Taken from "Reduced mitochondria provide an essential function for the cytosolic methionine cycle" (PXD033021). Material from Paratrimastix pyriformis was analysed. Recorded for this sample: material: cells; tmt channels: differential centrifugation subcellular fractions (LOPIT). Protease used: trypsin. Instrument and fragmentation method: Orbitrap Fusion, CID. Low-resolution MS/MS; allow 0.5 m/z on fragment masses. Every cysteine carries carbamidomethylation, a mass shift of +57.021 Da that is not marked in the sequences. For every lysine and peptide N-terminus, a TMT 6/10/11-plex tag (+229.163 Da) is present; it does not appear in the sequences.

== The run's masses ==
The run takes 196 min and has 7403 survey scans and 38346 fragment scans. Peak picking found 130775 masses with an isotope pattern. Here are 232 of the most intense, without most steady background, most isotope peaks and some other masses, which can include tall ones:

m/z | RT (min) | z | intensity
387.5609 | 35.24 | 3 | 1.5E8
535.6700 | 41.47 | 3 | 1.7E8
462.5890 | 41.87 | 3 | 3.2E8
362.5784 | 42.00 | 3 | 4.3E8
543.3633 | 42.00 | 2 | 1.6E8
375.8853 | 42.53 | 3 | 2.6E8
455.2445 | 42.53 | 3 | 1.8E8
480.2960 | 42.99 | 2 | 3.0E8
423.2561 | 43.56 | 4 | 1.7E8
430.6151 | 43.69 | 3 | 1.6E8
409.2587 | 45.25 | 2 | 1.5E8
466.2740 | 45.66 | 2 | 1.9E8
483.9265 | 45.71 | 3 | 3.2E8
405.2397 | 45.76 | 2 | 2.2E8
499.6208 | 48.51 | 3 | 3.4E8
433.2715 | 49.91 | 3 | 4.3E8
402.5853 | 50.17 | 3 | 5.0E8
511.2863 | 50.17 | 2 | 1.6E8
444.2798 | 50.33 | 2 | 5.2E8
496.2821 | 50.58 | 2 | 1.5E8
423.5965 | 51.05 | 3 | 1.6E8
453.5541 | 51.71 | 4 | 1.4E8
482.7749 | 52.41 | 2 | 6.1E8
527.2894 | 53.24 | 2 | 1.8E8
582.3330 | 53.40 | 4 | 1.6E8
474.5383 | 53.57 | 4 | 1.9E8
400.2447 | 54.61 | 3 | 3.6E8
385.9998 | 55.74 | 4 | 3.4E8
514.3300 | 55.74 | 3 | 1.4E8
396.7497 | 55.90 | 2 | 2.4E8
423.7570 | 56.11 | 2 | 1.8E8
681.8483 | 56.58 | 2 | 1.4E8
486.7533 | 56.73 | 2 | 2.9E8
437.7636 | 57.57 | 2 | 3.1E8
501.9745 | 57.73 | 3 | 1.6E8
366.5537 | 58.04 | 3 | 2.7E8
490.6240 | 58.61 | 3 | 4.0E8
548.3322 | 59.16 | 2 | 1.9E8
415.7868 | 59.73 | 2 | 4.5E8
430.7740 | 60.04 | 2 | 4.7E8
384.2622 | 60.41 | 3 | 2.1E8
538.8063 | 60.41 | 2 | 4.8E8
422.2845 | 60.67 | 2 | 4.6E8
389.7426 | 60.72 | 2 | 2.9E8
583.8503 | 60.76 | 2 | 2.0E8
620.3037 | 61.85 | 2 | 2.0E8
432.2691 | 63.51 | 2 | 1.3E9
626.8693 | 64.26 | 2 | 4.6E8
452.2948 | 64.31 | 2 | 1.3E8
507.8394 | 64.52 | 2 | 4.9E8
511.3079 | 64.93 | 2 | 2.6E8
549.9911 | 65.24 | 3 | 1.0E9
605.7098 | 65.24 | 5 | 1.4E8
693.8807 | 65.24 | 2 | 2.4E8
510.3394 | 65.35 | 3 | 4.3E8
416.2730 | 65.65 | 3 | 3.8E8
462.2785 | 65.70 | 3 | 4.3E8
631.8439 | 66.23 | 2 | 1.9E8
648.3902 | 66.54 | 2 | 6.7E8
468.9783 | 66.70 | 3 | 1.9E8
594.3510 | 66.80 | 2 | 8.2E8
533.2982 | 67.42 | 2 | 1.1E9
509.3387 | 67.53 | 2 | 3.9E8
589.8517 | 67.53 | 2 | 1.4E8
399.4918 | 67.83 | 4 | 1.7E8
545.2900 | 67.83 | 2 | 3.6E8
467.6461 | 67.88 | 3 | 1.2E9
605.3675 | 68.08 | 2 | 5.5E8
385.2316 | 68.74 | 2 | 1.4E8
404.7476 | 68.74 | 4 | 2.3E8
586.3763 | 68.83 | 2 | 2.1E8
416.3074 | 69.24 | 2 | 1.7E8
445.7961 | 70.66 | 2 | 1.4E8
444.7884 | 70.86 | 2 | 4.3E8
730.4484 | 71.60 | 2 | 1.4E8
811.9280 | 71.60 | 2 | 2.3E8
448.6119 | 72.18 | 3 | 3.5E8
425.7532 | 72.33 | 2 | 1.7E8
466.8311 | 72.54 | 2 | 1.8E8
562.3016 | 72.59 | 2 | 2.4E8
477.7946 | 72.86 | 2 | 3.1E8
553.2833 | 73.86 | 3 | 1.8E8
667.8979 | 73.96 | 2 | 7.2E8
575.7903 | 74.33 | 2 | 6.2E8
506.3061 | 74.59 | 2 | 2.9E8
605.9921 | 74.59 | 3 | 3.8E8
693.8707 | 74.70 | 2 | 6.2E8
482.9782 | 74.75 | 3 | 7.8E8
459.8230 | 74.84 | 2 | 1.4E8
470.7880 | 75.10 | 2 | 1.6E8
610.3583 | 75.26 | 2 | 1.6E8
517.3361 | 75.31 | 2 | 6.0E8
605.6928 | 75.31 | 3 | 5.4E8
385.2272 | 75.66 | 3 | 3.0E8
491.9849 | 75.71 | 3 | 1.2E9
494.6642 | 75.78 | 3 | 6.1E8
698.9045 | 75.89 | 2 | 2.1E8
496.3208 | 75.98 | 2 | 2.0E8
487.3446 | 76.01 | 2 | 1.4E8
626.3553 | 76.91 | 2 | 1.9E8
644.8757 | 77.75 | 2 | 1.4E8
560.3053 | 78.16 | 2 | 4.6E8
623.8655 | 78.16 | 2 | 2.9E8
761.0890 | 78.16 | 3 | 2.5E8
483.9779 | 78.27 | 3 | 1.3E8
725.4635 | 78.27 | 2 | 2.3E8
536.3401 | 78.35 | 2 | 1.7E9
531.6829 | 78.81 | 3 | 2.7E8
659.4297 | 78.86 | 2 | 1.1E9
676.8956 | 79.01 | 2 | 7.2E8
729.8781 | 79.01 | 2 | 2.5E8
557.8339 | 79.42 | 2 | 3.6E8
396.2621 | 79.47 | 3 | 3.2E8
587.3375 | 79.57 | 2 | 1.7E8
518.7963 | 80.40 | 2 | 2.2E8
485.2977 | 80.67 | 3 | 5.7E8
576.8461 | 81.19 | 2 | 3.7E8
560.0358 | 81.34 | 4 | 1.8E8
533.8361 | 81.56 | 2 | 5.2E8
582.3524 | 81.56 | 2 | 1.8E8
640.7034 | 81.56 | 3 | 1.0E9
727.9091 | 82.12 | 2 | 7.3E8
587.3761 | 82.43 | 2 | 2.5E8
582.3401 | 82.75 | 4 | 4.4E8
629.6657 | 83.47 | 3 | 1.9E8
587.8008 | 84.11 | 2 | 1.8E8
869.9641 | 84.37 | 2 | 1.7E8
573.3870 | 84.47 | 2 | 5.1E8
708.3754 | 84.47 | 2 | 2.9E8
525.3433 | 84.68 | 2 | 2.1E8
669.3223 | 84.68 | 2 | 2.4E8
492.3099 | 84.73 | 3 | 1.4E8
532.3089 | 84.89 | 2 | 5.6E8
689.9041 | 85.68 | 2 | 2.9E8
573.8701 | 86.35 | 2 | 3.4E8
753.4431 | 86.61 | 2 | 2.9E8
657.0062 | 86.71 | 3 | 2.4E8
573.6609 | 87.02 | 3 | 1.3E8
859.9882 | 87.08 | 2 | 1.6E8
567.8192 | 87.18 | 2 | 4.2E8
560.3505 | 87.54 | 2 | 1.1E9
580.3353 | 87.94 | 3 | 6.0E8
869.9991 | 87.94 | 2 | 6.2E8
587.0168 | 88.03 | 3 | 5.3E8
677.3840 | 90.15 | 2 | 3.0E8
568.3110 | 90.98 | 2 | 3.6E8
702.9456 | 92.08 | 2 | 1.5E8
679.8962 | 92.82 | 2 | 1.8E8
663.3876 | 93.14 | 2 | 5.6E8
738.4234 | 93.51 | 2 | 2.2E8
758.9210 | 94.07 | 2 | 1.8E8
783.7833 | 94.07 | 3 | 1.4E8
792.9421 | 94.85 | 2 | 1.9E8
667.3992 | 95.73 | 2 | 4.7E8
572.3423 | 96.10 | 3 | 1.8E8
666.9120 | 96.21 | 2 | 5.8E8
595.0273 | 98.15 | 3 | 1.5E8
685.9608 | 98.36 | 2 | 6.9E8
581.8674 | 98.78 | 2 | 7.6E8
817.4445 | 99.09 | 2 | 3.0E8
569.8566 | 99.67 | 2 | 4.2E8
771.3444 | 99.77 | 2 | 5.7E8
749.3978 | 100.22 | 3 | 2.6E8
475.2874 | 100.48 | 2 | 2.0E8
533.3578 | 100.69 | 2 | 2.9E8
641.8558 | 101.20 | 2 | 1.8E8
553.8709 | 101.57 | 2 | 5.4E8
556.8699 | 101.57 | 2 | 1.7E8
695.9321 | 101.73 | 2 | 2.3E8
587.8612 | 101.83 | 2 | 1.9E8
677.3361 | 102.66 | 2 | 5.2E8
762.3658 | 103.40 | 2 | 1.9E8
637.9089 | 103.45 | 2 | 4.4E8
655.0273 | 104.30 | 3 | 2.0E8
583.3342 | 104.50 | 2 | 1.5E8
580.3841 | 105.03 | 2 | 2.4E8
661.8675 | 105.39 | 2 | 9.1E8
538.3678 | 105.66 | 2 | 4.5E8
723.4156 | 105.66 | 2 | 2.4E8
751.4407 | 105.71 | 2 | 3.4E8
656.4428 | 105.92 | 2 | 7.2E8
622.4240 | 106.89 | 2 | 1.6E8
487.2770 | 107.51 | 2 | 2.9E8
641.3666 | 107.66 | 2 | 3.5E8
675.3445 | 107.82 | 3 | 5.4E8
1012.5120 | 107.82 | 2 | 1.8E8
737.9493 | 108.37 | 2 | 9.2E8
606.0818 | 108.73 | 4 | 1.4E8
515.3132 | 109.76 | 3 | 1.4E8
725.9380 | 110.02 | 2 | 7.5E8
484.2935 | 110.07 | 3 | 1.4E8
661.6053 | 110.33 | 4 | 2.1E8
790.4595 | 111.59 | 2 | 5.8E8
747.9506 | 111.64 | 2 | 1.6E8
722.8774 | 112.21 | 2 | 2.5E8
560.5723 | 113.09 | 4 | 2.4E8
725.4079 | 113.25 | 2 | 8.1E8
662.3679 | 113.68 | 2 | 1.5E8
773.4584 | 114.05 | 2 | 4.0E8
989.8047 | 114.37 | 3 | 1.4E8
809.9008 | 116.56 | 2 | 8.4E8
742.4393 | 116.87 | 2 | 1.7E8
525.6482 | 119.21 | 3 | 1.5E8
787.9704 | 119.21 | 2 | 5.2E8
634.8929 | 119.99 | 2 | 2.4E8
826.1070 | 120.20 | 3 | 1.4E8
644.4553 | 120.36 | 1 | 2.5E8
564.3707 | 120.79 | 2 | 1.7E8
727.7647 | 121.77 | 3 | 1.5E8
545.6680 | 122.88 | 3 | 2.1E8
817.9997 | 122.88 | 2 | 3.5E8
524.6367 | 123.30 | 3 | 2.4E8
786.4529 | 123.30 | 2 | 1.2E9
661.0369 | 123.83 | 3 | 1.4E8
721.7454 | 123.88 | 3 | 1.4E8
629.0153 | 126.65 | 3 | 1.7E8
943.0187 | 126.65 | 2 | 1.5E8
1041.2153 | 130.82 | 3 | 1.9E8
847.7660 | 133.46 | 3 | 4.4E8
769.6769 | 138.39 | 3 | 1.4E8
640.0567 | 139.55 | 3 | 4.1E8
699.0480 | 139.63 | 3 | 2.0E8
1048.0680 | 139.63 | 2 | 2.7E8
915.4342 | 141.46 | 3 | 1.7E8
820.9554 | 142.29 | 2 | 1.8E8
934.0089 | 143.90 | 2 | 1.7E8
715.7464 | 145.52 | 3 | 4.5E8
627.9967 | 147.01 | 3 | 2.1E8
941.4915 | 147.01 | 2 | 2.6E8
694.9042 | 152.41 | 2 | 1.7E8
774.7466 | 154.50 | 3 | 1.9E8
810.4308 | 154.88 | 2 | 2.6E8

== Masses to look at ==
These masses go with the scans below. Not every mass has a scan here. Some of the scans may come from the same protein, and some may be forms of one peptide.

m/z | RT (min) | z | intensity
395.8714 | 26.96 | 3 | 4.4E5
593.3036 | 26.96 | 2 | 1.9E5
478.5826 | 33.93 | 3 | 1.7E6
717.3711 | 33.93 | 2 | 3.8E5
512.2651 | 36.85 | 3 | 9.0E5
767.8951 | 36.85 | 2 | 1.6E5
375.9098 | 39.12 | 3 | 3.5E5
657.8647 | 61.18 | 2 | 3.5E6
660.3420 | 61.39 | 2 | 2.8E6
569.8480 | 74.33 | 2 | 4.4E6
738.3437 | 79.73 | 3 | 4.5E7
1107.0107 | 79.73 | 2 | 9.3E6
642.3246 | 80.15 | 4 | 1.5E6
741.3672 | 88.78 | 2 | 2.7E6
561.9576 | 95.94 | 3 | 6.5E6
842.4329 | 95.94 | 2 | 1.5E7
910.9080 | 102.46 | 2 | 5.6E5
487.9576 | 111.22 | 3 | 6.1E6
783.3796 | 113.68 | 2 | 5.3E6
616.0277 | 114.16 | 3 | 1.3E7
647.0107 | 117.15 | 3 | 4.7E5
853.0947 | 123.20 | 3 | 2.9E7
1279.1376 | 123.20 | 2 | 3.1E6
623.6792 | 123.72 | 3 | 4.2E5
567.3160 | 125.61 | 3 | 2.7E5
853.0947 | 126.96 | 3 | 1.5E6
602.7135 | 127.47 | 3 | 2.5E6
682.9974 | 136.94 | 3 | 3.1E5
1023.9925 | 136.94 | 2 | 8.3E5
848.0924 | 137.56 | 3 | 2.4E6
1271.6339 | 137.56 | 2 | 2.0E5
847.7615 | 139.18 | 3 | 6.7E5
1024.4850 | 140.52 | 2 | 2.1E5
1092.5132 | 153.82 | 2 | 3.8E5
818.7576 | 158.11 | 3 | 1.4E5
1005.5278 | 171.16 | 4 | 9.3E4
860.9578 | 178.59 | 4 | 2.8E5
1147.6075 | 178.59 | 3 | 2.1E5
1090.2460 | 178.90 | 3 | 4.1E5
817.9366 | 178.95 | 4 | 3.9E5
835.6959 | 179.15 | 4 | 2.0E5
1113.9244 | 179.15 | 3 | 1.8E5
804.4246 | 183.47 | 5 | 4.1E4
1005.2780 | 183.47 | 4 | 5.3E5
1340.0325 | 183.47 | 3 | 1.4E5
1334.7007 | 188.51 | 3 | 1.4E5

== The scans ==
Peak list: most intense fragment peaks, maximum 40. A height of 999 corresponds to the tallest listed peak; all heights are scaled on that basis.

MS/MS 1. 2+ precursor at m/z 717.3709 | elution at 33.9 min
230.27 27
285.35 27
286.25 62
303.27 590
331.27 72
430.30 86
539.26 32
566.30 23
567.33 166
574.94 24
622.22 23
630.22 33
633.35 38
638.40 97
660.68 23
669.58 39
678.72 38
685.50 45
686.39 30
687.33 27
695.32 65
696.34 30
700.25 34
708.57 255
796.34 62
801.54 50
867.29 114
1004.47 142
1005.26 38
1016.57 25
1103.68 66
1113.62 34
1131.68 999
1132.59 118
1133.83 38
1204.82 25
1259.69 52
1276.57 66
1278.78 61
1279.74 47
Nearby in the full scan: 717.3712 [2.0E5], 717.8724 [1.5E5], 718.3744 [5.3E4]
Ions assigned: y(5) 633.35; y(6) +Y 796.34; y(7) +A 867.29; y(8) +H 1004.47; b(1) +T 331.27; b(2) +V 430.30; b(3) +H 567.33; b(4) +A 638.40; b(5) +Y 801.54; b(7) +TN 1016.57; b(8) +D 1131.68; b(8)^2 566.30; b(9) +Q 1259.69; y(2)-17 286.25; b(8)-18 1113.62; a(3) 539.26; y(2) or a(1) 303.27; precursor-18^2 708.57; b(8)+i 1132.59
Top hit: TVHAYTNDQR (99%)

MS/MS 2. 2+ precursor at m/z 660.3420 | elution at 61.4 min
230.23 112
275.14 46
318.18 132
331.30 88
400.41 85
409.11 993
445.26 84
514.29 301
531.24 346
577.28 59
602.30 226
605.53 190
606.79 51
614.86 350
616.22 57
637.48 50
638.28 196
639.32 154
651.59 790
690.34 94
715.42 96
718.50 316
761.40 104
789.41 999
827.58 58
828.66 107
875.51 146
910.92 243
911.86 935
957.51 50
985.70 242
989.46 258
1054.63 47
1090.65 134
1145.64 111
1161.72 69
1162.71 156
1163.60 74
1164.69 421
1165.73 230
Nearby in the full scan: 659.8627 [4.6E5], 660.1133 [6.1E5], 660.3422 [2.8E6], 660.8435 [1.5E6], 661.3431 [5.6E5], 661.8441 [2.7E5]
Ions assigned: y(4) 531.24; y(5) +A 602.30; y(6) +L 715.42; y(7) +C 875.51; y(8) +N 989.46; b(1) +T 331.30; b(2) +N 445.26; b(3) +C 605.53; b(4) +L 718.50; b(5) +A 789.41; b(7) +PV 985.70; b(8) +C 1145.64; y(2)-17 318.18; y(4)-17 514.29; a(3) 577.28; a(5) 761.40; a(7) 957.51; precursor-18^2 651.59
Top hit: TNCLAPVCR (99%)

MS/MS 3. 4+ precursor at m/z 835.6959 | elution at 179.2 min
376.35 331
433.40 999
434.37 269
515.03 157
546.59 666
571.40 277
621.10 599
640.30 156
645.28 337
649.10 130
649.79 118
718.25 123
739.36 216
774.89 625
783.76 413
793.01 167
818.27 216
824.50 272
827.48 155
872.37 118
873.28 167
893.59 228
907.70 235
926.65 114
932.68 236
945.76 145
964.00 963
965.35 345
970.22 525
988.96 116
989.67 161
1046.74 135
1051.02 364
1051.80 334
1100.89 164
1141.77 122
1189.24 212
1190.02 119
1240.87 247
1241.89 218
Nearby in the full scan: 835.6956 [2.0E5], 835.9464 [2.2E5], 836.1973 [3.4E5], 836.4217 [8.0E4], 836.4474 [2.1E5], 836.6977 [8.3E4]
Ions assigned: y(1) +K 376.35; y(2) +G 433.40; y(3) +I 546.59; y(4) +V 645.28; y(18)^2 1051.02; b(4) 640.30; b(5) +V 739.36; b(8)^2 +SSD 515.03; b(9) +I 1141.77; b(10) +V 1240.87; b(10)^2 621.10; b(15)^2 872.37; y(2)+i 434.37; b(10)+i 1241.89
Top hit: AEPIVSSDIVGCQASSIFDGLSTMVIGK (90%)

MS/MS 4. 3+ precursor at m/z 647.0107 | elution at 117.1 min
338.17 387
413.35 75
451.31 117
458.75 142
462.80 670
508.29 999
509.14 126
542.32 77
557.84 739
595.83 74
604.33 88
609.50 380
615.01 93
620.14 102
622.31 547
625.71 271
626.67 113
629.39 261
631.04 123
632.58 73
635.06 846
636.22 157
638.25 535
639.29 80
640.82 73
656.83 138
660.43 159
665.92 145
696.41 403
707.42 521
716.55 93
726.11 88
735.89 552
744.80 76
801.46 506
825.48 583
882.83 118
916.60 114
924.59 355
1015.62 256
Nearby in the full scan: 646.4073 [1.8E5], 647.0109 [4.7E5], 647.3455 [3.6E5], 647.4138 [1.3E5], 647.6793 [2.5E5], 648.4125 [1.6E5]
Ions assigned: y(2) +YR 338.17; y(3) +I 451.31; y(5) +TG 609.50; y(6) +S 696.41; y(7) +E 825.48; y(7)^2 413.35; y(8) +V 924.59; y(8)^2 462.80; b(4) 542.32; b(7) +VDC 916.60; b(8) +V 1015.62; b(9)^2 +V 557.84; b(10)^2 +E 622.31; b(11)^2 +S 665.92; b(12)^2 +T 716.55; b(13)^2 +G 744.80; b(14)^2 +I 801.46; b(15)^2 +Y 882.83; y(11)-18^2 640.82; b(11)-18^2 656.83; b(12)-18^2 707.42; b(13)-18^2 735.89; y(4) or b(8)^2 508.29
Top hit: AALGVDCVVESTGIYR (99%)

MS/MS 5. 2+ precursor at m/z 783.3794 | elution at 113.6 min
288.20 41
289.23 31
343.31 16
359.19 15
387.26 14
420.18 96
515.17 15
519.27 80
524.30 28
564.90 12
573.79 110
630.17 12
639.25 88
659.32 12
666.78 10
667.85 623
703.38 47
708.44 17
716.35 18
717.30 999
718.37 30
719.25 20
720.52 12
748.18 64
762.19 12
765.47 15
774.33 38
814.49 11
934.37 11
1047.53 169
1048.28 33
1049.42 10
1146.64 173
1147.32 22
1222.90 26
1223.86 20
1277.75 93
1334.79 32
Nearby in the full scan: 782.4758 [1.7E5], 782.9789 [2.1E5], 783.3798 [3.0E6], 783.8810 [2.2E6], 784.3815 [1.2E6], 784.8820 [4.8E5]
Ions assigned: y(3) +GVN 289.23; y(4) +M 420.18; y(5) +V 519.27; b(7) 1047.53; b(8) +V 1146.64; b(9) +M 1277.75; b(10) +G 1334.79; precursor-18^2 774.33
Top hit: DVCDNTIVMGVN (99%)

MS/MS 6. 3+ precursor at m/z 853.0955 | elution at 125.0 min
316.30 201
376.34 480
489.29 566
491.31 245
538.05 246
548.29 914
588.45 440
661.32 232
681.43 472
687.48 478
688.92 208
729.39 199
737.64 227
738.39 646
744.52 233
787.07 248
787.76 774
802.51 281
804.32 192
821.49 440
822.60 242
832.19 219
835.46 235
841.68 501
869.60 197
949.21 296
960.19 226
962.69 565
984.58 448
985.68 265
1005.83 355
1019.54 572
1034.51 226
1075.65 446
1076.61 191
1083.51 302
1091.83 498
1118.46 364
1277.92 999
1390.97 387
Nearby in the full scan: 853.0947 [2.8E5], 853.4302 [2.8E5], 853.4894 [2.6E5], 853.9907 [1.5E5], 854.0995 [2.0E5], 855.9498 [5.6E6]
Ions assigned: y(1) +K 376.34; y(2) +D 491.31; y(3) +G 548.29; y(4) +L 661.32; y(5) +C 821.49; y(6) +Y 984.58; y(7) +V 1083.51; b(8) 1075.65; b(11)^2 +GND 681.43; b(13)^2 +IV 787.76; b(15)^2 +YC 949.21; b(16)^2 +L 1005.83; b(18)^2 +GD 1091.83; a(6) 835.46; y(5)+i 822.60; y(6)+i 985.68; b(8)+i 1076.61
Top hit: EADGNM(ox)LVGNDIVYCLGDK (90%)

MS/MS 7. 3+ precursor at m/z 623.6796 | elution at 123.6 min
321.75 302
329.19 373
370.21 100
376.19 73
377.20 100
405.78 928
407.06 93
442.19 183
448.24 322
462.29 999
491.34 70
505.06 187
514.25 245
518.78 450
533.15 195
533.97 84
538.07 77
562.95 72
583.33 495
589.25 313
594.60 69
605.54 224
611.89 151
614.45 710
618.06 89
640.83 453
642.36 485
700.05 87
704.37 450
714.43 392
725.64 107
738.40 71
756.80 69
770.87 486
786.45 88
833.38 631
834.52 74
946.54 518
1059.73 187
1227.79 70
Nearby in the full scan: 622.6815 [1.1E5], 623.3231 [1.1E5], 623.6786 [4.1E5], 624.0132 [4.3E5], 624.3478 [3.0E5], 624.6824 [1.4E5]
Ions assigned: y(3) +PGR 329.19; y(4) +L 442.19; y(5) +F 589.25; y(6) +D 704.37; y(7) +E 833.38; y(8) +L 946.54; y(9) +I 1059.73; y(11) +PA 1227.79; y(11)^2 614.45; b(1) +F 377.20; b(2) +H 514.25; b(3) +Q 642.36; b(3)^2 321.75; b(4)^2 +P 370.21; b(5)^2 +A 405.78; b(6)^2 +I 462.29; b(7)^2 +L 518.78; b(8)^2 +E 583.33; b(9)^2 +D 640.83; b(10)^2 +F 714.43; b(11)^2 +L 770.87; y(11)-18^2 605.54; precursor-18^3 618.06; y(7)+i 834.52
Top hit: FHQPAILEDFLPGR (99%)

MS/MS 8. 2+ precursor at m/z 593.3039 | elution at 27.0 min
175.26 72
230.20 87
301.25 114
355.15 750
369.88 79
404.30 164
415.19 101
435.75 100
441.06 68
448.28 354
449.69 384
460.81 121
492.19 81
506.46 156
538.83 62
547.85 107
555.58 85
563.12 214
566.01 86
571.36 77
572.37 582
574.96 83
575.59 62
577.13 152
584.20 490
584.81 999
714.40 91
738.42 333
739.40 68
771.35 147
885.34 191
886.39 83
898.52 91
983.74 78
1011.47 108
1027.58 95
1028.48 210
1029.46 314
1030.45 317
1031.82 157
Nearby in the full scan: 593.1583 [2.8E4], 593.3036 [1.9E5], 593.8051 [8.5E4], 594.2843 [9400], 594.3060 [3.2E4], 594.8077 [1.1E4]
Ions assigned: y(1) +R 175.26; y(3) +CI 448.28; y(4) +E 577.13; y(5) +H 714.40; y(6) +G 771.35; y(7) +N 885.34; b(1) +A 301.25; b(2) +N 415.19; b(5) +GHE 738.42; b(5)^2 369.88; b(6) +C 898.52; b(6)^2 449.69; b(7) +I 1011.47; b(7)^2 506.46; precursor-18^2 584.20; b(5)+i 739.40; y(7)+i 886.39
Top hit: ANGHECIR (99%)

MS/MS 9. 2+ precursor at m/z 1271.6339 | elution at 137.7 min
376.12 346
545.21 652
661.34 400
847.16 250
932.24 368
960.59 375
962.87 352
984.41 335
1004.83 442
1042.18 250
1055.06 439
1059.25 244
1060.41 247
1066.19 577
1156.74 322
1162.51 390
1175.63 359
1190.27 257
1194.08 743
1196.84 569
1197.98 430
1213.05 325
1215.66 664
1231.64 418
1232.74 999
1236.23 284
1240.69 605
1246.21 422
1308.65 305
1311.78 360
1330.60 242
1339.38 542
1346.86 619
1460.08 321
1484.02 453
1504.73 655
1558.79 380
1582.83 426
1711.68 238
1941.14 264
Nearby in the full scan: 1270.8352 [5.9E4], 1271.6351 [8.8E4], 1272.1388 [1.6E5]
Compared with scan 6, this peptide measures about 15.01 Da lighter. Shared peaks include that scan's y(1), y(4) and y(6).
Ions assigned: y(1) +K 376.12; y(4) +LGD 661.34; y(6) +YC 984.41; y(8) +IV 1196.84; y(9) +D 1311.78; y(11) +GN(deam) 1484.02; y(12) +V 1582.83; y(15) +NML 1941.14; b(3) +EAD 545.21; b(6) +GNM 847.16; b(7) +L 960.59; b(10) +VGN(deam) 1231.64; b(11) +D 1346.86; b(13) +IV 1558.79; y(8)+i 1197.98
Top hit: EADGNMLVGN(deam)DIVYCLGDK (99%)

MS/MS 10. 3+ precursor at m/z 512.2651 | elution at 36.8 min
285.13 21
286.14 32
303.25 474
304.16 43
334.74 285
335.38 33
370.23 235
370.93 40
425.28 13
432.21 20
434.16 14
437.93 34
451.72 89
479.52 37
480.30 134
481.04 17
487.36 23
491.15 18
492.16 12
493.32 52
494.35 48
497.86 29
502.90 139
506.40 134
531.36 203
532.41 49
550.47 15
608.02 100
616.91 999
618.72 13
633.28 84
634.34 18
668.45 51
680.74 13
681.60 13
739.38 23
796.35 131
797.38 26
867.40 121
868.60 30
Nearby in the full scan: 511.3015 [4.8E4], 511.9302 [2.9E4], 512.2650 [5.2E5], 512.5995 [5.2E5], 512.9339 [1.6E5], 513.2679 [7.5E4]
Against scan 1, this peptide measures about 101.05 Da heavier. Shared peaks include that scan's y(5), y(6) and y(7). Shifted by that mass, divided by the ion's charge: that scan's b(1) to 432.21 (b(2) here), b(2) to 531.36 (b(3) here), b(3) to 668.45 (b(4) here), b(4) to 739.38 (b(5) here), b(8)^2 to 616.91 (b(9)^2 here).
Ions assigned: y(2) +QR 303.25; y(5) +TND 633.28; y(6) +Y 796.35; y(7) +A 867.40; y(8)^2 +H 502.90; b(2) +TT 432.21; b(3) +V 531.36; b(4) +H 668.45; b(4)^2 334.74; b(5) +A 739.38; b(5)^2 370.23; b(6)^2 +Y 451.72; b(9)^2 +TND 616.91; y(2)-18 285.13; y(2)-17 286.14; b(7)-18^2 493.32; b(9)-18^2 608.02; precursor-18^3 506.40; y(5)+i 634.34; y(6)+i 797.38
Top hit: TTVHAYTNDQR (99%)

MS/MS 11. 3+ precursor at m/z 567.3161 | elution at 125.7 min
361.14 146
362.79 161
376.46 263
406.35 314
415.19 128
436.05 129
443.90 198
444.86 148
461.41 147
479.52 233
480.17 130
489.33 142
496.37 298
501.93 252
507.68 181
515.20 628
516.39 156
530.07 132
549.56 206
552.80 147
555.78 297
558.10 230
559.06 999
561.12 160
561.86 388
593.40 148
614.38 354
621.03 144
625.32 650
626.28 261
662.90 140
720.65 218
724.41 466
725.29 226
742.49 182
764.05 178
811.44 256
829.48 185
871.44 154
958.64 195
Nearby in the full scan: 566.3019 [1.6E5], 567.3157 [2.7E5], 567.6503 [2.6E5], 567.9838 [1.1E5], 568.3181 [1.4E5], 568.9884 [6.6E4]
Ions assigned: y(4) 496.37; y(5) +E 625.32; y(6) +V 724.41; y(6)^2 362.79; y(7) +F 871.44; y(10)^2 +VQS 593.40; b(3) +IGD 515.20; b(4) +V 614.38; b(5) +Q 742.49; b(6) +S 829.48; b(6)^2 415.19; b(6)-18 811.44; b(6)-18^2 406.35; b(3)+i 516.39; y(5)+i 626.28; y(6)+i 725.29
Top hit: IGDVQSFVEHLAR (99%)

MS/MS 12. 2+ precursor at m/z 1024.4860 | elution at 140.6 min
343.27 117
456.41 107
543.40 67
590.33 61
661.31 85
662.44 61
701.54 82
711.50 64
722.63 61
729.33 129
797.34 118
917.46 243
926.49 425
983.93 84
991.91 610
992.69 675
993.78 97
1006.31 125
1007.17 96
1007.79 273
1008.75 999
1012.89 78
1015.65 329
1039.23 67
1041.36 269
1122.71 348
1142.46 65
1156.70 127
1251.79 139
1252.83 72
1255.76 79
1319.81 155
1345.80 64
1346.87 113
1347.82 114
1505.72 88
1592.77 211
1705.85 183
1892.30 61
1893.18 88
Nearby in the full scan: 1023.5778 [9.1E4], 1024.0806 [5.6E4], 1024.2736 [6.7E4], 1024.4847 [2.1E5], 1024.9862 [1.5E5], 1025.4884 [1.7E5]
Ions assigned: y(6) 797.34; y(7) +E 926.49; y(8) +N(deam) 1041.36; y(9) +D 1156.70; y(10) +Y 1319.81; y(11) +W 1505.72; y(12) +S 1592.77; y(13) +L 1705.85; b(1) +I 343.27; b(2) +L 456.41; b(3) +S 543.40; b(4) +W 729.33; b(6) +YD 1007.79; b(7) +N(deam) 1122.71; b(8) +E 1251.79; b(4)-18 711.50; a(4) 701.54; precursor-18^2 1015.65; b(8)+i 1252.83
Top hit: ILSWYDN(deam)EWGYSER (99%)

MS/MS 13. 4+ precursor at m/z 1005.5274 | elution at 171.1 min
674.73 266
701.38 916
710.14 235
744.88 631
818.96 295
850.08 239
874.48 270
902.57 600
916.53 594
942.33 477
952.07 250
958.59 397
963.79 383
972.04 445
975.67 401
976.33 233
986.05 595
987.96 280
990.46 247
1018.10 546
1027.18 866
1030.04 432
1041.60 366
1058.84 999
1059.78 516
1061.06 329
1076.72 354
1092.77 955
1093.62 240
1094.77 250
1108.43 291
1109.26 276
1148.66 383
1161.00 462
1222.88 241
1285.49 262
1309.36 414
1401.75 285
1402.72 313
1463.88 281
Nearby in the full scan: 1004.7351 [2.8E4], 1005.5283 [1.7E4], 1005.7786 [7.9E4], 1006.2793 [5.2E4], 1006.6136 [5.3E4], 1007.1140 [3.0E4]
Ions assigned: y(17)^2 1030.04; y(18)^2 +G 1058.84; y(19)^2 +V 1108.43; y(23)^2 1309.36; y(26)^2 +PIV 1463.88; b(8) 1092.77; b(11) +PIV 1401.75; b(16)^2 952.07; b(6)-18 874.48; b(11)+i 1402.72
Top hit: GILDYTAEPIVSSDIVGCQASSIFDGLSTM(ox)VIGK selected as M+1 (60%) / none of these (40%)

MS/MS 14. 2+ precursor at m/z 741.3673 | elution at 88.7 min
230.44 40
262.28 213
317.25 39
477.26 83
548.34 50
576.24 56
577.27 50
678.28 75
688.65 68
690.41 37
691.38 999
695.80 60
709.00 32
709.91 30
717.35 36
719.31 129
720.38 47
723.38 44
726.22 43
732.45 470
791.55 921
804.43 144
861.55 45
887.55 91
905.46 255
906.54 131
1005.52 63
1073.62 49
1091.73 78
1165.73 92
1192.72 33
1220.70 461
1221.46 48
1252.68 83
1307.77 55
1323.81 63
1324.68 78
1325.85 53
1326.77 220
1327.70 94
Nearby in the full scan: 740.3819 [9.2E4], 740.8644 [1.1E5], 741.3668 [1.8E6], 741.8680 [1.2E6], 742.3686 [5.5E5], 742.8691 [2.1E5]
Ions assigned: y(2) +SR 262.28; y(5) +TWE 678.28; y(6) +L 791.55; y(8) +VD 1005.52; y(9) +C 1165.73; b(1) +S 317.25; b(2) +C 477.26; b(3) +V 576.24; b(4) +D 691.38; b(5) +L 804.43; b(6) +T 905.46; b(7) +W 1091.73; b(8) +E 1220.70; b(9) +S 1307.77; b(6)-18 887.55; b(7)-18 1073.62; a(3) 548.34; a(8) 1192.72; precursor-18^2 732.45
Top hit: SCVDLTWESR (99%)

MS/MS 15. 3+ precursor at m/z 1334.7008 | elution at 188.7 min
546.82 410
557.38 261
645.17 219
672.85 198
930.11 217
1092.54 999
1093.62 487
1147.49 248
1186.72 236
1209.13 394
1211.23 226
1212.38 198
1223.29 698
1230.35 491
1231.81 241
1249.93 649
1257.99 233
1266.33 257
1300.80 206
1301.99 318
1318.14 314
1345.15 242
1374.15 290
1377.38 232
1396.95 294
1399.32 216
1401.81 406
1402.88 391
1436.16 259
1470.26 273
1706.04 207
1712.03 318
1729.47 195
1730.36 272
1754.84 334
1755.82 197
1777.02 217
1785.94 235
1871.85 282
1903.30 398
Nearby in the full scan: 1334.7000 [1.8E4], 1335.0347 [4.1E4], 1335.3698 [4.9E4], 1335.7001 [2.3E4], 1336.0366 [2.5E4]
Ions assigned: y(10) 1249.93; y(11) +F 1396.95; y(15) 1754.84; y(22)^2 1257.99; b(8) 1092.54; b(11) +PIV 1401.81; b(16) 1903.30; b(24)^2 1377.38; y(10)-18 1231.81; y(3) or b(8)^2 546.82; b(8)+i 1093.62; b(11)+i 1402.88; y(15)+i 1755.82
Top hit: GILDYTAEPIVSSDIVGCQASSIFDGLSTMVIGK (90%)

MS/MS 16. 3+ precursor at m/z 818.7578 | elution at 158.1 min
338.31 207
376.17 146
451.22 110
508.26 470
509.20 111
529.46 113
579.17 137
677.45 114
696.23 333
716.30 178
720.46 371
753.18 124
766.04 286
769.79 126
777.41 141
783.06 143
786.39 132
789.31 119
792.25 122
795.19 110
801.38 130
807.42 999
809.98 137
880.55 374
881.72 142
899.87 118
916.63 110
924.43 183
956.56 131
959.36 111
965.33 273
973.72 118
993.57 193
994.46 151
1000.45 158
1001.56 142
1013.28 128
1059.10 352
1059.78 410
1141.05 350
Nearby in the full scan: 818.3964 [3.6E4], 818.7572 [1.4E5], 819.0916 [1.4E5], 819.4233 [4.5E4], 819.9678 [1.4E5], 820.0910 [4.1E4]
Ions assigned: y(2) +YR 338.31; y(3) +I 451.22; y(4) +G 508.26; y(6) +ST 696.23; y(8) +VE 924.43; b(7) 1000.45; b(11)^2 716.30; b(12)^2 +V 766.04; b(18)^2 1059.10; b(19)^2 +Y 1141.05; b(17)-18^2 993.57; y(4)+i 509.20
Top hit: DLPW(kyn)AALGVDCVVESTGIYR (35%) / none of these (65%)

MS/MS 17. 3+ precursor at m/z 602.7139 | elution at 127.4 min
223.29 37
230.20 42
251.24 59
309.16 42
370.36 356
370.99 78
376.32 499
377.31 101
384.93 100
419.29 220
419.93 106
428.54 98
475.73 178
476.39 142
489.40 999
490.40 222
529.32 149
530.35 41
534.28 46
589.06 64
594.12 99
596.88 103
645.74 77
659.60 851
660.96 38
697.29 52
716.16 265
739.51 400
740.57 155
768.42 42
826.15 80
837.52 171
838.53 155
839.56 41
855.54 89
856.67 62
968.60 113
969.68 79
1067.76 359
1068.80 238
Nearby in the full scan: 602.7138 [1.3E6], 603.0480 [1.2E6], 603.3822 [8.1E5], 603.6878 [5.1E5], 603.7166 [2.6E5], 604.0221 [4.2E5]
Ions assigned: y(1) +K 376.32; y(2) +L 489.40; y(4) +HL 739.51; y(4)^2 370.36; y(6)^2 +LV 476.39; b(3) +DLA 529.32; b(6) +PAA 768.42; b(6)^2 384.93; b(7) +S 855.54; b(7)^2 428.54; b(8) +L 968.60; b(9) +V 1067.76; b(9)^2 534.28; b(11)^2 +HL 659.60; b(12)^2 +L 716.16; b(7)-18 837.52; b(7)-18^2 419.29; b(10)-18^2 594.12; precursor-18^3 596.88; y(1)+i 377.31; y(2)+i 490.40; b(3)+i 530.35; y(4)+i 740.57; b(7)+i 856.67; b(8)+i 969.68; b(9)+i 1068.80
Top hit: DLAPAASLVHLLK (99%)

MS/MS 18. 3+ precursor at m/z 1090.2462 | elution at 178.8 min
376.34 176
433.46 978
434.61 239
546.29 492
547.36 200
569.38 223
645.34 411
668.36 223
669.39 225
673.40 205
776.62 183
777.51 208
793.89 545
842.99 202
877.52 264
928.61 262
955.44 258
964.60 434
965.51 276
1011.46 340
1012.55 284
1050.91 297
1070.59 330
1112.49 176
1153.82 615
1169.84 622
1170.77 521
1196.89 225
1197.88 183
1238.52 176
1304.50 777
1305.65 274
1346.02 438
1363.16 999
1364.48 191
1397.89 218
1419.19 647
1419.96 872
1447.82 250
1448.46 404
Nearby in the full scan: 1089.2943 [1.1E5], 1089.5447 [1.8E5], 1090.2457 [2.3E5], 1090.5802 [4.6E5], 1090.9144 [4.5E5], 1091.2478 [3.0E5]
Relative to scan 3, the neutral mass is about 71.04 Da lighter. Recurring here: scan 3's y(1), y(2), y(3), y(4) and y(18)^2. Shifted by that mass: scan 3's b(4) to 569.38 (b(3) here), b(5) to 668.36 (b(4) here), b(9) to 1070.59 (b(8) here), b(10) to 1169.84 (b(9) here).
Ions assigned: y(1) +K 376.34; y(2) +G 433.46; y(3) +I 546.29; y(4) +V 645.34; y(5) +M 776.62; y(6) +T 877.52; y(7) +S 964.60; y(18)^2 1050.91; b(3) +EPI 569.38; b(4) +V 668.36; b(8) 1070.59; b(9) +V 1169.84; b(13)^2 793.89; b(21)^2 1196.89; b(25)^2 1419.19; y(2)+i 434.61; y(3)+i 547.36; y(7)+i 965.51; b(9)+i 1170.77
Top hit: EPIVSSDIVGCQASSIFDGLSTMVIGK (90%)

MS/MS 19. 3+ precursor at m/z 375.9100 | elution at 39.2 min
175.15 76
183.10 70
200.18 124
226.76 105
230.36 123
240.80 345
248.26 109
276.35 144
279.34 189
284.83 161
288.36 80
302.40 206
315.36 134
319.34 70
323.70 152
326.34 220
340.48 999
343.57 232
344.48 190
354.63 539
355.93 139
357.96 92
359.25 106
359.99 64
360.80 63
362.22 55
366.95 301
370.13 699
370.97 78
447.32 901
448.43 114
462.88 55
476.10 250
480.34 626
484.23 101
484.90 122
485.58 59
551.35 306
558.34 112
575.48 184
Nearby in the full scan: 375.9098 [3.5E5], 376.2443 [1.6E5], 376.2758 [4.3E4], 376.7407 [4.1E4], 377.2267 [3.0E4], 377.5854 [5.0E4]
Ions assigned: y(2) +AK 447.32; y(4) +AG 575.48; y(4)^2 288.36; y(5)^2 +A 323.70; b(2) +HL 480.34; b(2)^2 240.80; b(3) +A 551.35; b(3)^2 276.35; b(5)^2 +AG 340.48; y(1)-17 359.25; y(4)-17 558.34; b(6)-18^2 366.95; precursor-18^3 370.13; y(2)+i 448.43
Top hit: HLAAGAK (75%) / none of these (25%)

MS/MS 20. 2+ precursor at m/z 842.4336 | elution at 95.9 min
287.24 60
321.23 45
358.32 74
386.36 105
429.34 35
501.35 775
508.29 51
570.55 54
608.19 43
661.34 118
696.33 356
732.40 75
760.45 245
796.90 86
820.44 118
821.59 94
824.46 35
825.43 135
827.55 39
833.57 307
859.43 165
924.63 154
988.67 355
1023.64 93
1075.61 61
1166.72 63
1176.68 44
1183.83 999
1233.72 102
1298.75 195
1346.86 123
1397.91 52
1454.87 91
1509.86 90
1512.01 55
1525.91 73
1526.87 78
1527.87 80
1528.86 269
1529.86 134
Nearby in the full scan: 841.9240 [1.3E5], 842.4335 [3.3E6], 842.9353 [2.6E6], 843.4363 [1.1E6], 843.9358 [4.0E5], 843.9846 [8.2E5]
Compared with scan 4, the neutral mass is about 255.16 Da lighter. The peaks in common include scan 4's y(6), y(7) and y(8). Moved by the same mass: that scan's b(4) to 287.24 (b(1) here), b(7) to 661.34 (b(4) here), b(8) to 760.45 (b(5) here).
Ions assigned: y(4) 508.29; y(6) +ST 696.33; y(7) +E 825.43; y(8) +V 924.63; y(9) +V 1023.64; y(10) +C 1183.83; y(11) +D 1298.75; y(12) +V 1397.91; b(1) +G 287.24; b(2) +V 386.36; b(3) +D 501.35; b(4) +C 661.34; b(5) +V 760.45; b(6) +V 859.43; b(7) +E 988.67; b(8) +S 1075.61; b(9) +T 1176.68; b(10) +G 1233.72; b(11) +I 1346.86; b(12) +Y 1509.86; y(2)-17 321.23; y(10)-17 1166.72; a(2) 358.32; a(5) 732.40; precursor-18^2 833.57
Top hit: GVDCVVESTGIYR (99%)

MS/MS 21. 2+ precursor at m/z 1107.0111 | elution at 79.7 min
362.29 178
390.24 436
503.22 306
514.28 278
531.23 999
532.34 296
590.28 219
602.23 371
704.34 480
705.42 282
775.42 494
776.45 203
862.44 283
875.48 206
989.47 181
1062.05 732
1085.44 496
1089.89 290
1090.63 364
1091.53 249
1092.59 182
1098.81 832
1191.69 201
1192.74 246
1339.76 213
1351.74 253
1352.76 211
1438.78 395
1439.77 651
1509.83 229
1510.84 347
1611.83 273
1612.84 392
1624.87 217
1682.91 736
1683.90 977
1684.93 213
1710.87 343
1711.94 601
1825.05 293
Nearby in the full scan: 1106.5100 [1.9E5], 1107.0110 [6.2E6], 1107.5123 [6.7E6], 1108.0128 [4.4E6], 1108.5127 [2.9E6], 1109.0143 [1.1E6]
Compared with scan 2, this peptide measures about 893.34 Da heavier. Recurring here: scan 2's y(4), y(5), y(7) and y(8). Shifted by that mass: scan 2's b(4) to 1611.83 (b(12) here), b(5) to 1682.91 (b(13) here).
Ions assigned: y(4) 531.23; y(5) +A 602.23; y(7) +CL 875.48; y(8) +N 989.47; y(9) +T 1090.63; y(10) +T 1191.69; y(11) +C 1351.74; y(12) +S 1438.78; y(13) +A 1509.83; y(15) +SN 1710.87; b(1) +C 390.24; b(2) +I 503.22; b(3) +S 590.28; b(4) +N 704.34; b(5) +A 775.42; b(6) +S 862.44; b(12) 1611.83; b(13) +A 1682.91; y(4)-17 514.28; a(1) 362.29; y(4)+i 532.34; b(4)+i 705.42; b(5)+i 776.45; y(9)+i 1091.53; y(11)+i 1352.76
Top hit: CISNASCTTNCLAPVCR (99%)

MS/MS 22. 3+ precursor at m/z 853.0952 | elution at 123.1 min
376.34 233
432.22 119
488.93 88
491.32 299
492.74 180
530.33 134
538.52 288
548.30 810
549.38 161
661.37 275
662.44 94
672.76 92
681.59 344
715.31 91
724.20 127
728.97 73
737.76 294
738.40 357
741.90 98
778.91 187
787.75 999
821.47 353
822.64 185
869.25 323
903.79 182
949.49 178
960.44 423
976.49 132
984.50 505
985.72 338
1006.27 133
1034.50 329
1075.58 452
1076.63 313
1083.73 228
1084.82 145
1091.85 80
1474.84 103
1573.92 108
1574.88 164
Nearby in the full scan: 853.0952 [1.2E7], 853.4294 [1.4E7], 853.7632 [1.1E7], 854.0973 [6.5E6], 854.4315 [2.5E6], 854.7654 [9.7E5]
Same precursor as scan 6, but 2 min earlier. Shared peaks include that scan's b(13)^2, y(1), y(2), y(3), y(4), y(5), y(6) and y(7).
Ions assigned: y(1) +K 376.34; y(2) +D 491.32; y(3) +G 548.30; y(4) +L 661.37; y(5) +C 821.47; y(6) +Y 984.50; y(6)^2 492.74; y(7) +V 1083.73; y(11)^2 741.90; b(6)^2 432.22; b(7) +L 976.49; b(7)^2 488.93; b(8) +V 1075.58; b(8)^2 538.52; b(11)^2 +GND 681.59; b(12) +I 1474.84; b(12)^2 737.76; b(13) +V 1573.92; b(13)^2 787.75; b(14)^2 +Y 869.25; y(3)-18 530.33; b(12)-18^2 728.97; y(3)+i 549.38; y(4)+i 662.44; y(5)+i 822.64; b(8)+i 1076.63; y(7)+i 1084.82
Top hit: EADGNM(ox)LVGNDIVYCLGDK (99%)

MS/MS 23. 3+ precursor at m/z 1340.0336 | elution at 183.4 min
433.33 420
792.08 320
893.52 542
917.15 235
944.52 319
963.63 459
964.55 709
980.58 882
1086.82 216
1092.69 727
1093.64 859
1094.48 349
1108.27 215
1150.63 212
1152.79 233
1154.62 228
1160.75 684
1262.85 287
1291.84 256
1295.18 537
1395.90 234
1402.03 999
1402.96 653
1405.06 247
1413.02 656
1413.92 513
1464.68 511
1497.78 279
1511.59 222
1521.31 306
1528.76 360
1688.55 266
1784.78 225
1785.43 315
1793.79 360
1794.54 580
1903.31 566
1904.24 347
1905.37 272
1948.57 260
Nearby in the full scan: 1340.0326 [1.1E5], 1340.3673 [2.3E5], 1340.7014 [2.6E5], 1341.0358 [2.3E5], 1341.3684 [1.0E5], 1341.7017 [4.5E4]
Against scan 15, this peptide measures about 16.00 Da heavier. The peaks in common include scan 15's b(8), b(11) and b(16). Moved by the same mass: that scan's y(11) to 1413.02.
Ions assigned: y(2) +GK 433.33; y(6) 893.52; y(7) +S 980.58; y(8) +L 1093.64; y(9) +G 1150.63; y(11) +FD 1413.02; y(19)^2 1108.27; y(27)^2 1528.76; b(7) 963.63; b(8) +E 1092.69; b(11) +PIV 1402.03; b(16) 1903.31; b(32)^2 1793.79; y(11)-17 1395.90; b(32)-18^2 1784.78; y(8)+i 1094.48; b(11)+i 1402.96; y(11)+i 1413.92; b(16)+i 1904.24
Top hit: GILDYTAEPIVSSDIVGCQASSIFDGLSTM(ox)VIGK (90%)

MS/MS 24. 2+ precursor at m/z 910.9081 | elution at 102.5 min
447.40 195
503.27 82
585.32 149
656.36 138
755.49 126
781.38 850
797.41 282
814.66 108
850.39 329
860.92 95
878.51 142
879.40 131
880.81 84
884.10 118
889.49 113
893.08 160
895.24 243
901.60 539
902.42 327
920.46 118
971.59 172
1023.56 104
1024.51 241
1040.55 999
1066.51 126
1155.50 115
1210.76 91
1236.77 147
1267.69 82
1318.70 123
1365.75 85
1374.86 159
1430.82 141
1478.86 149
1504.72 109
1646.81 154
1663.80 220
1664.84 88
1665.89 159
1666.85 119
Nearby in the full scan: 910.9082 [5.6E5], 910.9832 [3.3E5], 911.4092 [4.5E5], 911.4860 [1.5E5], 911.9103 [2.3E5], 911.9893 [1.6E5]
Against scan 12, this peptide measures about 227.16 Da lighter. Shared peaks include scan 12's y(6). Shifted by that mass: that scan's b(7) to 895.24 (b(5) here), b(8) to 1024.51 (b(6) here).
Ions assigned: y(6) 797.41; y(8) +NE 1040.55; y(9) +D 1155.50; y(10) +Y 1318.70; y(11) +W 1504.72; b(2) +SW 503.27; b(4) +YD 781.38; b(5) +N 895.24; b(6) +E 1024.51; b(7) +W 1210.76; b(8) +G 1267.69; b(9) +Y 1430.82; b(11) +SE 1646.81; y(8)-17 1023.56; b(5)-17 878.51; precursor-18^2 901.60
Top hit: SWYDNEWGYSER (99%)

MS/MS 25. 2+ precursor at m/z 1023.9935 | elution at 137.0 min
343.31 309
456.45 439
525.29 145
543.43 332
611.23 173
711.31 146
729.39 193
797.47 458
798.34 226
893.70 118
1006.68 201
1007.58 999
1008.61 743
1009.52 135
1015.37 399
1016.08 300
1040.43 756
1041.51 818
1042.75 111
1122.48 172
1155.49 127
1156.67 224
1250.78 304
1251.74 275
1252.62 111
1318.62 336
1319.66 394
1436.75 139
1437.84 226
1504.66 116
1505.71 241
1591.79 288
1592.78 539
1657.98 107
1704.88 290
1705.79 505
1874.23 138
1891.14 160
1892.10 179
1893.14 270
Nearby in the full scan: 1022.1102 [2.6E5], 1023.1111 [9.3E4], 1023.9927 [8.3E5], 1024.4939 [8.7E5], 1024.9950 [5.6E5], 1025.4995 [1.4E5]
Compared with scan 12, the neutral mass is about 0.99 Da lighter. Shared peaks include that scan's b(1), b(2), b(3), b(4), b(6) and y(6).
Ions assigned: y(5) 611.23; y(6) +W 797.47; y(8) +NE 1040.43; y(9) +D 1155.49; y(10) +Y 1318.62; y(11) +W 1504.66; y(12) +S 1591.79; y(13) +L 1704.88; b(1) +I 343.31; b(2) +L 456.45; b(3) +S 543.43; b(4) +W 729.39; b(6) +YD 1007.58; b(8) +NE 1250.78; b(9) +W 1436.75; b(3)-18 525.29; precursor-18^2 1015.37; y(6)+i 798.34; b(6)+i 1008.61; b(8)+i 1251.74
Top hit: ILSWYDNEWGYSER (99%)

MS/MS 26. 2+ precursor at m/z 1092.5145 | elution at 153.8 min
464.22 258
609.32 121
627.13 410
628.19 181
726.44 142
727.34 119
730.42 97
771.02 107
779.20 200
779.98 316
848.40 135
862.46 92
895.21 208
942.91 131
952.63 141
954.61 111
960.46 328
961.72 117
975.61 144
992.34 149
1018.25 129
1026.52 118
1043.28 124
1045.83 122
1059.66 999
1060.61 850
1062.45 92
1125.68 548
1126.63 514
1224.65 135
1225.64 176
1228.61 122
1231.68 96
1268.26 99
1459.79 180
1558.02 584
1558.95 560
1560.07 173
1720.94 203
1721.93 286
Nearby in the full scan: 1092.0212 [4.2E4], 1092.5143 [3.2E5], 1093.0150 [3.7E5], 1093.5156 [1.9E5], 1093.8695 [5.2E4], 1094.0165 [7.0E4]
Compared with scan 9, this peptide measures about 358.24 Da lighter. Shared peaks include that scan's b(7). Shifted by that mass: scan 9's y(11) to 1125.68 (y(10) here), y(12) to 1224.65 (y(11) here).
Ions assigned: y(4) 464.22; y(6) +VY 726.44; y(8) +DI 954.61; y(10) +GN 1125.68; y(11) +V 1224.65; b(7) 960.46; b(8) +V 1059.66; b(13) 1558.02; b(14) +Y 1720.94; y(5)-18 609.32; b(8)+i 1060.61; b(13)+i 1558.95
Top hit: EADGNMLVGNDIVYCLGD (75%) / none of these (25%)

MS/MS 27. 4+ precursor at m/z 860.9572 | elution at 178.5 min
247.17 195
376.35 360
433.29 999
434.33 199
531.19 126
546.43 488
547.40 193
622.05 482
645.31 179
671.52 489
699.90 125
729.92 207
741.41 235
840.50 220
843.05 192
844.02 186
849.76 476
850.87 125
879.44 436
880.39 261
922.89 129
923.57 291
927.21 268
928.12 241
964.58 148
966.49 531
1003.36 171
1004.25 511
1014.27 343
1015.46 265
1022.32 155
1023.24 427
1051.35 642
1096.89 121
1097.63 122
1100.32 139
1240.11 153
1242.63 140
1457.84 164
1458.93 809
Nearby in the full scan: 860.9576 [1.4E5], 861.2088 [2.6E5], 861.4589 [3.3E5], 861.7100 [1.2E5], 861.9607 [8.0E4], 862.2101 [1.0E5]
Relative to scan 3, this peptide measures about 101.05 Da heavier. The peaks in common include scan 3's y(1), y(2), y(3) and y(4). Moved by the same mass, divided by the ion's charge: scan 3's b(4) to 741.41 (b(5) here), b(5) to 840.50 (b(6) here), b(9) to 1242.63 (b(10) here), b(10)^2 to 671.52 (b(11)^2 here), b(15)^2 to 922.89 (b(16)^2 here).
Ions assigned: y(1) +K 376.35; y(2) +G 433.29; y(3) +I 546.43; y(4) +V 645.31; y(7) +STM 964.58; y(17)^2 1022.32; y(19)^2 +VG 1100.32; b(3) +TAE 531.19; b(5) +PI 741.41; b(6) +V 840.50; b(10) 1242.63; b(10)^2 622.05; b(11)^2 +V 671.52; b(12)^2 +G 699.90; b(15)^2 +CQA 879.44; b(16)^2 +S 922.89; b(17)^2 +S 966.49; b(18)^2 +I 1023.24; b(19)^2 +F 1096.89; b(18)-18^2 or b(8) 1014.27; y(2)+i 434.33; y(3)+i 547.40
Top hit: TAEPIVSSDIVGCQASSIFDGLSTMVIGK (90%)

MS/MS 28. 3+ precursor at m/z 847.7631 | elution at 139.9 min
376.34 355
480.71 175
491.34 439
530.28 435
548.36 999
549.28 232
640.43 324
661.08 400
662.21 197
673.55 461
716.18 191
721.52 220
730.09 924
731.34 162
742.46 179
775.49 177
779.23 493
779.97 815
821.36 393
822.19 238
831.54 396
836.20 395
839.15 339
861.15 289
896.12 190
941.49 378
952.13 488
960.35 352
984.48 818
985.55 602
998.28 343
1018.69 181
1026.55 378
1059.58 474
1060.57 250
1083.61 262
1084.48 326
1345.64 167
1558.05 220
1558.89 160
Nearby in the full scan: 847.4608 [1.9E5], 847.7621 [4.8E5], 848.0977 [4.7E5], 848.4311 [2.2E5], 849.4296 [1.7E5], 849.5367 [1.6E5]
Relative to scan 9, the neutral mass is about 0.99 Da lighter. The peaks in common include that scan's b(7), y(1) and y(6).
Ions assigned: y(1) +K 376.34; y(2) +D 491.34; y(3) +G 548.36; y(5) +CL 821.36; y(6) +Y 984.48; y(7) +V 1083.61; b(7) 960.35; b(7)^2 480.71; b(8) +V 1059.58; b(11) +GND 1345.64; b(11)^2 673.55; b(12)^2 +I 730.09; b(13)^2 +V 779.23; b(14)^2 +Y 861.15; y(3)+i 549.28; y(5)+i 822.19; y(6)+i 985.55; b(8)+i 1060.57
Top hit: EADGNMLVGNDIVYCLGDK (99%)

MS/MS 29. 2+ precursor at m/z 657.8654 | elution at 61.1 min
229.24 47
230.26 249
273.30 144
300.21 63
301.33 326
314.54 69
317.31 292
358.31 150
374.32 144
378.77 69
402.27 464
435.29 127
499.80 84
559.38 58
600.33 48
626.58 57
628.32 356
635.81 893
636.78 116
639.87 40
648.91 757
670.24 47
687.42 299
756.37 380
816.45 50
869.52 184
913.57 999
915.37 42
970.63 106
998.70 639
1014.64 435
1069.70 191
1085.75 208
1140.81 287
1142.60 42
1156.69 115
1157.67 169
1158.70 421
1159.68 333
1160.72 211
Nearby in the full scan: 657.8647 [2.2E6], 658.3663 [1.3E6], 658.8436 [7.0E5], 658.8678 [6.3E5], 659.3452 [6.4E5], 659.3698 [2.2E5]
Ions assigned: y(3) +AAR 317.31; y(5) +LE 559.38; y(6) +Q 687.42; y(7) +E 816.45; y(8) +P 913.57; y(9) +T 1014.64; b(1) +A 301.33; b(2) +T 402.27; b(4) +PE 628.32; b(5) +Q 756.37; b(6) +L 869.52; b(7) +E 998.70; b(8) +A 1069.70; b(9) +A 1140.81; y(2)-17 229.24; y(3)-17 300.21; a(1) 273.30; a(2) 374.32; a(4) 600.33; a(7) 970.63; precursor-18^2 648.91
Top hit: ATPEQLEAAR (99%)

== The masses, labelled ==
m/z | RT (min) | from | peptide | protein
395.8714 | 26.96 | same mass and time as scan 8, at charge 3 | ANGHECIR | D-alanine--D-alanine ligase (A0ABQ8U680)
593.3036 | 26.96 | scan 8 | ANGHECIR | D-alanine--D-alanine ligase (A0ABQ8U680)
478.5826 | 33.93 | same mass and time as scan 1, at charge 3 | TVHAYTNDQR | GAPDH3
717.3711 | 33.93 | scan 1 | TVHAYTNDQR | GAPDH3
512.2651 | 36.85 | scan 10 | TTVHAYTNDQR | GAPDH3
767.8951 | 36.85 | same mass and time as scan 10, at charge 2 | TTVHAYTNDQR | GAPDH3
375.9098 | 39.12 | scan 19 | HLAAGAK (uncertain) | GAPDH3, if the peptide is right
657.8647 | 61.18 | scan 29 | ATPEQLEAAR | D-alanine--D-alanine ligase (A0ABQ8U680)
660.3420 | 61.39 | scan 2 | TNCLAPVCR | GAPDH3
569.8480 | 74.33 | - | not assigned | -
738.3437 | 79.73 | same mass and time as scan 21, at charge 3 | CISNASCTTNCLAPVCR | GAPDH3
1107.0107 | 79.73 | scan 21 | CISNASCTTNCLAPVCR | GAPDH3
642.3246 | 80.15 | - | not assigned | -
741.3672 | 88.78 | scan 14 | SCVDLTWESR | GAPDH3
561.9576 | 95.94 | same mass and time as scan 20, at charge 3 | GVDCVVESTGIYR | GAPDH3
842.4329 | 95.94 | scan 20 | GVDCVVESTGIYR | GAPDH3
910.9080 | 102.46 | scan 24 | SWYDNEWGYSER | GAPDH3
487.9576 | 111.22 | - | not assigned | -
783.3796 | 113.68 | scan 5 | DVCDNTIVMGVN | GAPDH3
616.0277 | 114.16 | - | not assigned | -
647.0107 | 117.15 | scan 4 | AALGVDCVVESTGIYR | GAPDH3
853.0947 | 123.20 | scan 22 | EADGNM(ox)LVGNDIVYCLGDK | GAPDH3
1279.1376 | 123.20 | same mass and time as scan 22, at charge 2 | EADGNM(ox)LVGNDIVYCLGDK | GAPDH3
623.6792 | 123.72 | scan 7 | FHQPAILEDFLPGR | D-alanine--D-alanine ligase (A0ABQ8U680)
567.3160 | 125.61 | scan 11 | IGDVQSFVEHLAR | D-alanine--D-alanine ligase (A0ABQ8U680)
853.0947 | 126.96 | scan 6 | EADGNM(ox)LVGNDIVYCLGDK | GAPDH3
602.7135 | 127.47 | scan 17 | DLAPAASLVHLLK | GAPDH3
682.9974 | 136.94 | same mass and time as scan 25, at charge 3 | ILSWYDNEWGYSER | GAPDH3
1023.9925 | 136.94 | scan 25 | ILSWYDNEWGYSER | GAPDH3
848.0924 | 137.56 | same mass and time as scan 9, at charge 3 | EADGNMLVGN(deam)DIVYCLGDK | GAPDH3
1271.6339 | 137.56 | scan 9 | EADGNMLVGN(deam)DIVYCLGDK | GAPDH3
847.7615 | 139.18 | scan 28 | EADGNMLVGNDIVYCLGDK | GAPDH3
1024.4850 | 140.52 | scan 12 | ILSWYDN(deam)EWGYSER | GAPDH3
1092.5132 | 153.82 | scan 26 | EADGNMLVGNDIVYCLGD (uncertain) | GAPDH3, if the peptide is right
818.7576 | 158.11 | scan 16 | DLPW(kyn)AALGVDCVVESTGIYR (only a guess) | GAPDH3, if the peptide is right
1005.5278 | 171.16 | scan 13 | GILDYTAEPIVSSDIVGCQASSIFDGLSTM(ox)VIGK selected as M+1 (uncertain) | GAPDH3, if the peptide is right
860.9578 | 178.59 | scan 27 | TAEPIVSSDIVGCQASSIFDGLSTMVIGK | GAPDH3
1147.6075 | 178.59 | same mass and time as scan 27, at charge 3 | TAEPIVSSDIVGCQASSIFDGLSTMVIGK | GAPDH3
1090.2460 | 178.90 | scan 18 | EPIVSSDIVGCQASSIFDGLSTMVIGK | GAPDH3
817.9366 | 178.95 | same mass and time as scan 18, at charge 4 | EPIVSSDIVGCQASSIFDGLSTMVIGK | GAPDH3
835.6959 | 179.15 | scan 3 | AEPIVSSDIVGCQASSIFDGLSTMVIGK | GAPDH3
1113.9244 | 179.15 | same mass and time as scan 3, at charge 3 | AEPIVSSDIVGCQASSIFDGLSTMVIGK | GAPDH3
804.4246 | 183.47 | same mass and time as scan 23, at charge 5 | GILDYTAEPIVSSDIVGCQASSIFDGLSTM(ox)VIGK | GAPDH3
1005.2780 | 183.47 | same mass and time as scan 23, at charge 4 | GILDYTAEPIVSSDIVGCQASSIFDGLSTM(ox)VIGK | GAPDH3
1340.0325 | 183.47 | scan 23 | GILDYTAEPIVSSDIVGCQASSIFDGLSTM(ox)VIGK | GAPDH3
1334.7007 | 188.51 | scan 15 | GILDYTAEPIVSSDIVGCQASSIFDGLSTMVIGK | GAPDH3

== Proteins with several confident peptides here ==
- Scans 1, 2, 3, 4, 5, 6, 9, 10, 12, 14, 15, 17, 18, 20, 21, 22, 23, 24, 25, 27 and 28: 16 peptides of Glyceraldehyde-3-phosphate dehydrogenase (GAPDH3, A0SNX1). These scans cover residues 41-53, 69-87, 96-111, 140-151, 161-177, 191-201, 255-264, 286-319 and 324-337 of its 351 residues. Scans 13, 16, 19 and 26 may belong here too.
- Scans 7, 8, 11 and 29: 4 peptides of D-alanine--D-alanine ligase (PAPYR_10366, A0ABQ8U680). These scans cover residues 639-659, 800-813 and 957-966 of its 980 residues.